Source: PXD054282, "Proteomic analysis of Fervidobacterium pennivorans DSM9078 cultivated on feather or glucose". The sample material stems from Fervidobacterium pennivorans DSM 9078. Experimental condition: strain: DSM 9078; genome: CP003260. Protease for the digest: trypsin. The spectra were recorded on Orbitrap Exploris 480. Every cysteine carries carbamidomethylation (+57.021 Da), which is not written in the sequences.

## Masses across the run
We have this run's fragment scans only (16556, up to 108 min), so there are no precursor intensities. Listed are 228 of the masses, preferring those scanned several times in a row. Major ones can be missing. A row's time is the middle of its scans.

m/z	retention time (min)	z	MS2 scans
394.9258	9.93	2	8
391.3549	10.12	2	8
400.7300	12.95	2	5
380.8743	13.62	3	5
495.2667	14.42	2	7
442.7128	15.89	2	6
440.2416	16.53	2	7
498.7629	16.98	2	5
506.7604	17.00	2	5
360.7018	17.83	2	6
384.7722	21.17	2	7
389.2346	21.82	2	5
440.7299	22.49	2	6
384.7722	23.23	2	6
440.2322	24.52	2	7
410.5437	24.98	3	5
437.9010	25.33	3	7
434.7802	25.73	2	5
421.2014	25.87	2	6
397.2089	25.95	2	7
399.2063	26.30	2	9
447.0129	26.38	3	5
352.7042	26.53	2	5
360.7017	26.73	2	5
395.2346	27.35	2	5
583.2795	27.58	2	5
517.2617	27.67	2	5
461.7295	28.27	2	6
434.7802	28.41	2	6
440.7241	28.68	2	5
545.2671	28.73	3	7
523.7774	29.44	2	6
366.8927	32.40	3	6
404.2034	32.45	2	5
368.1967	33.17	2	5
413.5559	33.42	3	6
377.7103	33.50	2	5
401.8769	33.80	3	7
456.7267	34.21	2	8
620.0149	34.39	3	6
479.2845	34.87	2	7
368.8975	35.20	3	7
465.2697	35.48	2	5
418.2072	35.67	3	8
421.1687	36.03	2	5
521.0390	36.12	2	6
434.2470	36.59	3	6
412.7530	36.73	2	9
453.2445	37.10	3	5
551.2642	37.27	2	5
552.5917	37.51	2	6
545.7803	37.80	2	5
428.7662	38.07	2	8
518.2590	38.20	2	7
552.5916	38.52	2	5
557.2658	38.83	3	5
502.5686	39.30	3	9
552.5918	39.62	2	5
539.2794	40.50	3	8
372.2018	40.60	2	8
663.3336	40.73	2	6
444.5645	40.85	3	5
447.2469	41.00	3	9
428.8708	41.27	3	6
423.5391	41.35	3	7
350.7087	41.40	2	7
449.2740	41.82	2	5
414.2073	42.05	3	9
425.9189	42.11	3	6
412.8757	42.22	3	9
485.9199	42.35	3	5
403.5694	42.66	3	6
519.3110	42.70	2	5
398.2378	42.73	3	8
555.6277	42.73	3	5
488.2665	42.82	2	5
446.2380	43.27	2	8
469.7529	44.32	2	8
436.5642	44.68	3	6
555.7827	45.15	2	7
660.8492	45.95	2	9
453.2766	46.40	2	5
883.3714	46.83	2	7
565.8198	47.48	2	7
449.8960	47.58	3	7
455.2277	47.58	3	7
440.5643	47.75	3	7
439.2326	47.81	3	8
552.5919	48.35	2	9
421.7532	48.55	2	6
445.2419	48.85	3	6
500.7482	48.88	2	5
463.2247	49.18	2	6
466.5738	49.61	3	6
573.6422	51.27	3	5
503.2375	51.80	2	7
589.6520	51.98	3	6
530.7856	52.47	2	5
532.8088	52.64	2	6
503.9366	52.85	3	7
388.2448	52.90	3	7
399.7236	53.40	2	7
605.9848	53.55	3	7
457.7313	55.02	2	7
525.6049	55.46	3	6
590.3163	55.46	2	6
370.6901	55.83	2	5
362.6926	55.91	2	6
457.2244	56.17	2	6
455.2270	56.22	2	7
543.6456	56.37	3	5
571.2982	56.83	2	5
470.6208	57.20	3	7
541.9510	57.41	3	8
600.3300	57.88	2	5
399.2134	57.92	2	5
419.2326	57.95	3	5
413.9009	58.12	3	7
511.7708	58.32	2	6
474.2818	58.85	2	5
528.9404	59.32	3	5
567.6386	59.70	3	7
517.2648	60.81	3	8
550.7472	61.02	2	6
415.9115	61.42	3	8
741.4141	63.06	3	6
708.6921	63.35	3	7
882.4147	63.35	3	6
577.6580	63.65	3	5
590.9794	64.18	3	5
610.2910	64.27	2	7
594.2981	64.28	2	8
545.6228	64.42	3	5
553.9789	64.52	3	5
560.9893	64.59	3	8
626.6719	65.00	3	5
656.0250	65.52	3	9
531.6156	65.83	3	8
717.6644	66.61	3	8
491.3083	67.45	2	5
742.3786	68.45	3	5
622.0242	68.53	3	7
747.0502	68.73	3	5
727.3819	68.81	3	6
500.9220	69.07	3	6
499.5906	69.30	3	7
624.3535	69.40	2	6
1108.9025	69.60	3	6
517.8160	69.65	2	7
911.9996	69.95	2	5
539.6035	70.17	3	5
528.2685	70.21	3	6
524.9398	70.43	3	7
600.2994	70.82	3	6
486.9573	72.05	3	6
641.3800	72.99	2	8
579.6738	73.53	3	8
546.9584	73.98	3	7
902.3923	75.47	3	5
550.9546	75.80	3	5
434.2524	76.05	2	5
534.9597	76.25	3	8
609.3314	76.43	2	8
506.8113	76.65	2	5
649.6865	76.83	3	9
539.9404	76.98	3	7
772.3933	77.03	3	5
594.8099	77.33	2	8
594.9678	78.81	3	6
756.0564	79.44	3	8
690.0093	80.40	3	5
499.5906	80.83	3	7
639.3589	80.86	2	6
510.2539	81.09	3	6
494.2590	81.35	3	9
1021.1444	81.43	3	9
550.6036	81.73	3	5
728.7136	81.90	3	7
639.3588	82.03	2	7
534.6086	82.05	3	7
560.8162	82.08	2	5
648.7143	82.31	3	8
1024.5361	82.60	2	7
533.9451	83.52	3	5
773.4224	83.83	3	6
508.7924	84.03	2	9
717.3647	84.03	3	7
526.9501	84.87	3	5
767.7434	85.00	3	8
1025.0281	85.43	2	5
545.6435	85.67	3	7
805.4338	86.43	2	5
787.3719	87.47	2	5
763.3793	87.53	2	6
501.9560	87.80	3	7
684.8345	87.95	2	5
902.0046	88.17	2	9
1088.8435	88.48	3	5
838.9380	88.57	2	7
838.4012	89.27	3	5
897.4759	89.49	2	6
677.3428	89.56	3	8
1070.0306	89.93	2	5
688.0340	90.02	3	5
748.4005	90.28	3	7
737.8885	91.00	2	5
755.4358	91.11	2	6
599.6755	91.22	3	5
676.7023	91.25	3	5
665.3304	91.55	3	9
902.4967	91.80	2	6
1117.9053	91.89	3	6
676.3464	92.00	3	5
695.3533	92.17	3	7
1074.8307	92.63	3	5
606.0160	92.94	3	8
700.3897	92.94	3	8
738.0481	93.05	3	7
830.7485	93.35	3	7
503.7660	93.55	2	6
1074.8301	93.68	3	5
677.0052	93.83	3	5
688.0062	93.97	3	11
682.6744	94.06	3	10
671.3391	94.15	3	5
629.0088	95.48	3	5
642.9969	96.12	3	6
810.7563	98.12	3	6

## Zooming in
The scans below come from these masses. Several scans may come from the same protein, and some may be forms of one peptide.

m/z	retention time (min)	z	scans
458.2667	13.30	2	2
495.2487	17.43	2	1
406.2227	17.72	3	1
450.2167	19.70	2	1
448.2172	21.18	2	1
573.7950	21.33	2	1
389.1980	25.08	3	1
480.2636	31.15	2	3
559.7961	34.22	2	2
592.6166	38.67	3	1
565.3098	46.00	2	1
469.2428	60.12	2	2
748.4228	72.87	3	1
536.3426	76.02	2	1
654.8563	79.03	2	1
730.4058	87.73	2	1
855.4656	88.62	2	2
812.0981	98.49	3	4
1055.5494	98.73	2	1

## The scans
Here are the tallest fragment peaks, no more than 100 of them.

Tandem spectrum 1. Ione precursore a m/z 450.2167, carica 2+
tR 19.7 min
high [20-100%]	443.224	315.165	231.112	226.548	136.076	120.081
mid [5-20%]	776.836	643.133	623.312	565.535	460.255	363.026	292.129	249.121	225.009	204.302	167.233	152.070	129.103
Peptide call: EFYQQGK
How sure: 0.80
Source protein: Carbohydrate ABC transporter substrate-binding protein, CUT1 family (Ferpe_1016, H9UC82), if the peptide is right
What each peak is: {"imm. Y": 136.076, "imm. F": 120.081, "y4-NH3": 443.224, "y3-NH3": 315.165, "a2": 249.121, "YQ internal": 292.129, "y5": 623.312, "y1-H2O": 129.103, "y4": 460.255}

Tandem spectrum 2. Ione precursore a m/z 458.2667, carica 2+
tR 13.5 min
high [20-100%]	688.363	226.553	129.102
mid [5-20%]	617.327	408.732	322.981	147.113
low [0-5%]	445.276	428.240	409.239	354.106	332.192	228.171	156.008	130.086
Peptide call: VKAGDLNAK
How sure: 0.99
Source protein: Carbohydrate ABC transporter substrate-binding protein, CUT1 family (Ferpe_1016, H9UC82)
What each peak is: {"y1-H2O": 129.102, "y7": 688.363, "y8++": 408.732, "y6": 617.327, "y1": 147.113, "y4": 445.276, "b2": 228.171, "y3": 332.192, "y1-NH3": 130.086}

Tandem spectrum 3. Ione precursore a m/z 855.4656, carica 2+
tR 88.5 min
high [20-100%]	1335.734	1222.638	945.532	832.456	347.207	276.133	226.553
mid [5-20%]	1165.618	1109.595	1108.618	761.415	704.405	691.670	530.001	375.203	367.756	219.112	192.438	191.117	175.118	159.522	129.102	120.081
Peptide call: AFGVLGGYIAGSETLVR
How sure: 0.99
Source protein: 8-amino-7-ketopelargonate synthase (Ferpe_1636, H9UDV1)
What each peak is: {"y12": 1222.638, "y13": 1335.734, "b3": 276.133, "y8": 832.456, "y9": 945.532, "a4": 347.207, "b4": 375.203, "y11": 1165.618, "y7": 761.415, "b2": 219.112, "a2": 191.117, "y1": 175.118, "y6": 704.405, "y10": 1108.618, "imm. F": 120.081}

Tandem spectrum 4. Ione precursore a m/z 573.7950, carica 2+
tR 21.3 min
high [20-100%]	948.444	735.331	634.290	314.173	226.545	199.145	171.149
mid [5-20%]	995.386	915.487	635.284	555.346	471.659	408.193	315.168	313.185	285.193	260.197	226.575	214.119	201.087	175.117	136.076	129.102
Peptide call: VVGGVTPECTK
How sure: 0.99
Source protein: Nucleotide sugar dehydrogenase (Ferpe_0090, H9U9Q9)
What each peak is: {"a2": 171.149, "y9": 948.444, "y5": 634.290, "b2": 199.145, "y6": 735.331, "y3": 408.193, "b4": 313.185, "VGG internal": 214.119, "GGVT internal": 315.168, "a4": 285.193, "y1-H2O": 129.102}

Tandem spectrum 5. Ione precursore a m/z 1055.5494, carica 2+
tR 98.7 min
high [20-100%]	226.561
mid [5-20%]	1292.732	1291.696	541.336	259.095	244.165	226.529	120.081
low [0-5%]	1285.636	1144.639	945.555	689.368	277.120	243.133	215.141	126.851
Peptide call: ELFEEGIFAQAIGYPTVPK as its M+1 isotope
How sure: 0.90
Source protein: 8-amino-7-ketopelargonate synthase (Ferpe_1636, H9UDV1)
What each peak is: {"y2": 244.165, "y5": 541.336, "imm. F": 120.081, "y12": 1291.696, "b2": 243.133, "a2": 215.141, "y9": 945.555, "y11": 1144.639}

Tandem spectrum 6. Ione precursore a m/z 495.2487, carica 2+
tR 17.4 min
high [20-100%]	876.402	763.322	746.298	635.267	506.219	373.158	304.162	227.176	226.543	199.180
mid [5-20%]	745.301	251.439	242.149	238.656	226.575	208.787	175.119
Peptide call: ILQESDER
How sure: 0.99
Source protein: 8-amino-7-ketopelargonate synthase (Ferpe_1636, H9UDV1)
What each peak is: {"y6": 763.322, "a2": 199.180, "y2": 304.162, "y7": 876.402, "y5": 635.267, "y6-NH3": 746.298, "y4": 506.219, "y6-H2O++": 373.158, "b2": 227.176, "y1": 175.119, "LQ internal": 242.149}

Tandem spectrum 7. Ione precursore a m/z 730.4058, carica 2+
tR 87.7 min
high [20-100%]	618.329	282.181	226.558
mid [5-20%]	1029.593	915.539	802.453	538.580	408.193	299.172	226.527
Peptide call: VSLMNLAIPITCK
How sure: 0.90
Source protein: Carbohydrate ABC transporter substrate-binding protein, CUT1 family (Ferpe_1016, H9UC82)
What each peak is: {"y5": 618.329, "b3-H2O": 282.181, "y7": 802.453, "y3": 408.193, "y8": 915.539, "NLA internal": 299.172}

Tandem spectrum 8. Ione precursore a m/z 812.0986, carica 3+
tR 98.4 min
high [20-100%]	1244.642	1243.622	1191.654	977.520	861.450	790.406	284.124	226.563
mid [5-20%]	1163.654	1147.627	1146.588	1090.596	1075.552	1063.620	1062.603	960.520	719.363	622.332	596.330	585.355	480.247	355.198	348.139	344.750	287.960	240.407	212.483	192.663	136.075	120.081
Peptide call: ARPFLFSTGLTPADVAACLEAVK
How sure: 0.90
Source protein: 8-amino-7-ketopelargonate synthase (Ferpe_1636, H9UDV1)
What each peak is: {"y12": 1243.622, "b11": 1191.654, "PAD internal": 284.124, "b9": 977.520, "y8": 861.450, "y7": 790.406, "a11": 1163.654, "y11": 1146.588, "y10": 1075.552, "y9": 960.520, "imm. F": 120.081, "a10": 1062.603, "y12++": 622.332, "b10": 1090.596, "b11++": 596.330, "y6": 719.363, "b5": 585.355}

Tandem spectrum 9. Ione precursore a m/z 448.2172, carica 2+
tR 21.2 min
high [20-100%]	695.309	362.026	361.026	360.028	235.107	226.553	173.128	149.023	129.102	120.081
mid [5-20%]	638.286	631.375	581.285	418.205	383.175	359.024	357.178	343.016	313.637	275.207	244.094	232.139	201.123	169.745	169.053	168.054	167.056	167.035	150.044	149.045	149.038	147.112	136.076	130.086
Peptide call: SLGGYGEGR
How sure: 0.99
Source protein: Carbohydrate ABC transporter substrate-binding protein, CUT1 family (Ferpe_1016, H9UC82)
What each peak is: {"a2": 173.128, "y7": 695.309, "y4": 418.205, "b2": 201.123, "imm. Y": 136.076, "y2": 232.139, "y6": 638.286, "GEG internal": 244.094}

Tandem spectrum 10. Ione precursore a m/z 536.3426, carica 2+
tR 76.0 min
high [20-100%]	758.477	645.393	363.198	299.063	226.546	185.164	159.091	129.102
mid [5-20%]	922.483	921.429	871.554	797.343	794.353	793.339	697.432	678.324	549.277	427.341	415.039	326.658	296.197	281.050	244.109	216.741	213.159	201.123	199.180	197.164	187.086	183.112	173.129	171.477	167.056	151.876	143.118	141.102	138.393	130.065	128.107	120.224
Peptide call: VTILGLGTIGK
How sure: 0.90
Source protein: Phosphoglycerate dehydrogenase-like oxidoreductase (Ferpe_0822, H9UBP5)
What each peak is: {"y7": 645.393, "y8": 758.477, "y1-H2O": 129.102, "b2": 201.123, "b2-H2O": 183.112, "y9": 871.554, "b3-H2O": 296.197, "a2": 173.129}

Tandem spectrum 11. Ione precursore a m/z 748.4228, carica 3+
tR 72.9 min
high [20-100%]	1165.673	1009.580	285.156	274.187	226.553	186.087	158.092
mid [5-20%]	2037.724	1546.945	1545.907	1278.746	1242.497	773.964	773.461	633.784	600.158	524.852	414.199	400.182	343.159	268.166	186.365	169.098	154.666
Peptide call: NAVDLNAPAVIGVPANKLPDVR
How sure: 0.90
Source protein: Carbohydrate ABC transporter substrate-binding protein, CUT1 family (Ferpe_1016, H9UC82)
What each peak is: {"y9": 1009.580, "b2": 186.087, "y2": 274.187, "y11": 1165.673, "a2": 158.092, "b3": 285.156, "y15++ 13C": 773.964, "y15": 1545.907, "y12": 1278.746, "y15++": 773.461, "AP internal": 169.098, "PAV internal": 268.166, "DLNA internal": 414.199, "b4": 400.182, "DLN internal": 343.159}

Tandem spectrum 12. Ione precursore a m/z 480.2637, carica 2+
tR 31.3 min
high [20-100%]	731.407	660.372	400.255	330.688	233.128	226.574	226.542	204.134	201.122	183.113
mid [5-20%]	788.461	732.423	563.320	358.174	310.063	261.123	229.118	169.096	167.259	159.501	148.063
Peptide call: EVAPYPVGK
How sure: 0.99
Source protein: Carbohydrate ABC transporter substrate-binding protein, CUT1 family (Ferpe_1016, H9UC82)
What each peak is: {"y4": 400.255, "a2": 201.122, "y6++": 330.688, "PY-CO internal": 233.128, "y6": 660.372, "y7": 731.407, "y2": 204.134, "PY internal": 261.123, "y5": 563.320, "b2": 229.118, "AP internal": 169.096, "PYP internal": 358.174}

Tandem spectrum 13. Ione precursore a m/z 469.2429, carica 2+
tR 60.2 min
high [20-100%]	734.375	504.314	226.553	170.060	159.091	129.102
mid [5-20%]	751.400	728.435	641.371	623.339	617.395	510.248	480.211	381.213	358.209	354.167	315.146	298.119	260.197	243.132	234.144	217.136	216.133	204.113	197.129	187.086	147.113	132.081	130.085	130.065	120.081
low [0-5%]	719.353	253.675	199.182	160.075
Peptide call: WQIEFSK
How sure: 0.99
Source protein: Carbohydrate ABC transporter substrate-binding protein, CUT1 family (Ferpe_1016, H9UC82)
What each peak is: {"imm. W": 159.091, "y6-NH3": 734.375, "y1-H2O": 129.102, "y3": 381.213, "y2": 234.144, "imm. F": 120.081, "y5": 623.339, "y1": 147.113, "b2-NH3": 298.119, "y4": 510.248, "b2": 315.146, "y6": 751.400, "y1-NH3": 130.085, "y2-H2O": 216.133, "IE internal": 243.132}

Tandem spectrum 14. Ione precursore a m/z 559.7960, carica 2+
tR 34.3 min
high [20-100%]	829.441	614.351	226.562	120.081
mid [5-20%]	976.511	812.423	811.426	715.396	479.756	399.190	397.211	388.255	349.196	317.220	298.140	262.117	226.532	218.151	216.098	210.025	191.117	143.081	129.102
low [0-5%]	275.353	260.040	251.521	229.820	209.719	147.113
Peptide call: AAFNTPEAVAK
How sure: 0.99
Source protein: Carbohydrate ABC transporter substrate-binding protein, CUT1 family (Ferpe_1016, H9UC82)
What each peak is: {"imm. F": 120.081, "y6": 614.351, "y8": 829.441, "b2": 143.081, "y7": 715.396, "PEA internal": 298.140, "FN internal": 262.117, "y8-H2O": 811.426, "y2": 218.151, "y4": 388.255, "y9-H2O++": 479.756, "y7-H2O++": 349.196, "y3": 317.220, "y9": 976.511, "PEAV internal": 397.211, "y1-H2O": 129.102, "NT internal": 216.098, "TPEA internal": 399.190, "y1": 147.113}

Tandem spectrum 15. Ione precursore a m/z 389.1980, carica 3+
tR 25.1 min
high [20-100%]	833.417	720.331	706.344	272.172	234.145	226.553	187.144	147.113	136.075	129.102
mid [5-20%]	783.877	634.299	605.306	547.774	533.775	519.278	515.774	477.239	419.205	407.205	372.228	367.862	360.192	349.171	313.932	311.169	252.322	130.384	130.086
Peptide call: AYRENLM[Oxidation]PR
How sure: 0.98
Source protein: Carbohydrate ABC transporter substrate-binding protein, CUT1 family (Ferpe_1016, H9UC82)
What each peak is: {"y2": 272.172, "imm. Y": 136.075, "y3": 419.205, "y8-CH4SO++": 515.774, "y8++": 547.774, "b5": 634.299}

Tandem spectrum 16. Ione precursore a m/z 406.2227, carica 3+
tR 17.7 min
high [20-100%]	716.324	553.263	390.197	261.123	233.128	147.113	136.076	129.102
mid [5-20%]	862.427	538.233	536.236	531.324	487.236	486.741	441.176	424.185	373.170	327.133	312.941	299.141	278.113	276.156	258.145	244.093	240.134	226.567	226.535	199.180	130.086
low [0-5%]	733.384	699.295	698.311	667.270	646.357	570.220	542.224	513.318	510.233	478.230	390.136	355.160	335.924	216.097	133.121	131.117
Against scan 6, this peptide measures about 227.16 Da heavier. Shifted by that mass: that scan's y2 to 531.324 (y4 here), y4 to 733.384 (y6 here), y5 to 862.427 (y7 here).
Peptide call: ILQESDERVK
How sure: 0.90
Source protein: 8-amino-7-ketopelargonate synthase (Ferpe_1636, H9UDV1)
What each peak is: {"y1-H2O": 129.102, "y1": 147.113, "y1-NH3": 130.086, "y8-NH3++": 487.236, "y7": 862.427, "y8-H2O++": 486.741, "a2": 199.180, "y4": 531.324, "y6": 733.384, "y5": 646.357, "y4-H2O": 513.318}

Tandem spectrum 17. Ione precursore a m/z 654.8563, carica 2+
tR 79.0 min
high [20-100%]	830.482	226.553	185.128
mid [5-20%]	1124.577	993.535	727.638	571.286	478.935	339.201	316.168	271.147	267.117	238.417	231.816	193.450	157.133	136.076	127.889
Peptide call: IAMYPAGLTMLK
How sure: 0.90
Source protein: Carbohydrate ABC transporter substrate-binding protein, CUT1 family (Ferpe_1016, H9UC82)
What each peak is: {"y8": 830.482, "b2": 185.128, "a2": 157.133, "b3": 316.168, "y10": 1124.577, "PAGLTM internal": 571.286, "imm. Y": 136.076, "y9": 993.535, "PAGL internal": 339.201}

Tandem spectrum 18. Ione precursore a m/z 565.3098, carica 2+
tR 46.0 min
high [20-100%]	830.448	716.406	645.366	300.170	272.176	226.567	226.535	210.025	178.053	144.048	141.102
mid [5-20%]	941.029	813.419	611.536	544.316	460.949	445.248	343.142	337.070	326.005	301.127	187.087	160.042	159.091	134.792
Peptide call: LWNATVVNGR
How sure: 0.99
Source protein: Carbohydrate ABC transporter substrate-binding protein, CUT1 family (Ferpe_1016, H9UC82)
What each peak is: {"y8": 830.448, "a2": 272.176, "y6": 645.366, "y7": 716.406, "b2": 300.170, "y5": 544.316, "y4": 445.248, "y8-NH3": 813.419, "imm. W": 159.091, "WN internal": 301.127}

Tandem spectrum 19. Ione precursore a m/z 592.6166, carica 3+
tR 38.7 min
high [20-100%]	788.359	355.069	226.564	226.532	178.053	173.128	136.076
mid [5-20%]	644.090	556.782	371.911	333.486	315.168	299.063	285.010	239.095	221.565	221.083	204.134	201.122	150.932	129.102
Peptide call: SLGGYGEGREFYQQGK
How sure: 0.90
Source protein: Carbohydrate ABC transporter substrate-binding protein, CUT1 family (Ferpe_1016, H9UC82)
What each peak is: {"a2": 173.128, "y14++": 788.359, "imm. Y": 136.076, "b2": 201.122, "y2": 204.134, "y1-H2O": 129.102, "b4": 315.168, "y9++": 556.782}

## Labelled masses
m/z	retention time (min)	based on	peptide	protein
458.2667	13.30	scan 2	VKAGDLNAK	Carbohydrate ABC transporter substrate-binding protein, CUT1 family (H9UC82)
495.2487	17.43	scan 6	ILQESDER	8-amino-7-ketopelargonate synthase (H9UDV1)
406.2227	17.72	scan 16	ILQESDERVK	8-amino-7-ketopelargonate synthase (H9UDV1)
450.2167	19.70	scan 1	EFYQQGK (uncertain)	Carbohydrate ABC transporter substrate-binding protein, CUT1 family (H9UC82), if the peptide is right
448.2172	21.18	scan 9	SLGGYGEGR	Carbohydrate ABC transporter substrate-binding protein, CUT1 family (H9UC82)
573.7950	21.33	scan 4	VVGGVTPECTK	Nucleotide sugar dehydrogenase (H9U9Q9)
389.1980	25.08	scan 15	AYRENLM[Oxidation]PR	Carbohydrate ABC transporter substrate-binding protein, CUT1 family (H9UC82)
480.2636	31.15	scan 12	EVAPYPVGK	Carbohydrate ABC transporter substrate-binding protein, CUT1 family (H9UC82)
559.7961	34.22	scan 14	AAFNTPEAVAK	Carbohydrate ABC transporter substrate-binding protein, CUT1 family (H9UC82)
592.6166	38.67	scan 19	SLGGYGEGREFYQQGK	Carbohydrate ABC transporter substrate-binding protein, CUT1 family (H9UC82)
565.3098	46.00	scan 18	LWNATVVNGR	Carbohydrate ABC transporter substrate-binding protein, CUT1 family (H9UC82)
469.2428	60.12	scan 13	WQIEFSK	Carbohydrate ABC transporter substrate-binding protein, CUT1 family (H9UC82)
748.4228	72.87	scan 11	NAVDLNAPAVIGVPANKLPDVR	Carbohydrate ABC transporter substrate-binding protein, CUT1 family (H9UC82)
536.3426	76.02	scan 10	VTILGLGTIGK	Phosphoglycerate dehydrogenase-like oxidoreductase (H9UBP5)
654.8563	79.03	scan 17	IAMYPAGLTMLK	Carbohydrate ABC transporter substrate-binding protein, CUT1 family (H9UC82)
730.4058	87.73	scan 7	VSLMNLAIPITCK	Carbohydrate ABC transporter substrate-binding protein, CUT1 family (H9UC82)
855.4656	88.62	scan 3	AFGVLGGYIAGSETLVR	8-amino-7-ketopelargonate synthase (H9UDV1)
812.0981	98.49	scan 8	ARPFLFSTGLTPADVAACLEAVK	8-amino-7-ketopelargonate synthase (H9UDV1)
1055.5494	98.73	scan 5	ELFEEGIFAQAIGYPTVPK as its M+1 isotope	8-amino-7-ketopelargonate synthase (H9UDV1)

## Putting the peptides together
- Scans 2, 7, 9, 11, 12, 13, 14, 15, 17, 18 and 19: 11 peptides of Carbohydrate ABC transporter substrate-binding protein, CUT1 family (Ferpe_1016, H9UC82). These scans cover residues 116-125, 203-213, 220-256, 270-278, 284-296, 313-319, 341-349 and 360-381 of its 415 residues. Scan 1 may belong here too.
- Scans 3, 5, 6, 8 and 16: 5 peptides of 8-amino-7-ketopelargonate synthase (Ferpe_1636, H9UDV1). These scans cover residues 244-260, 266-298 and 342-360 of its 395 residues.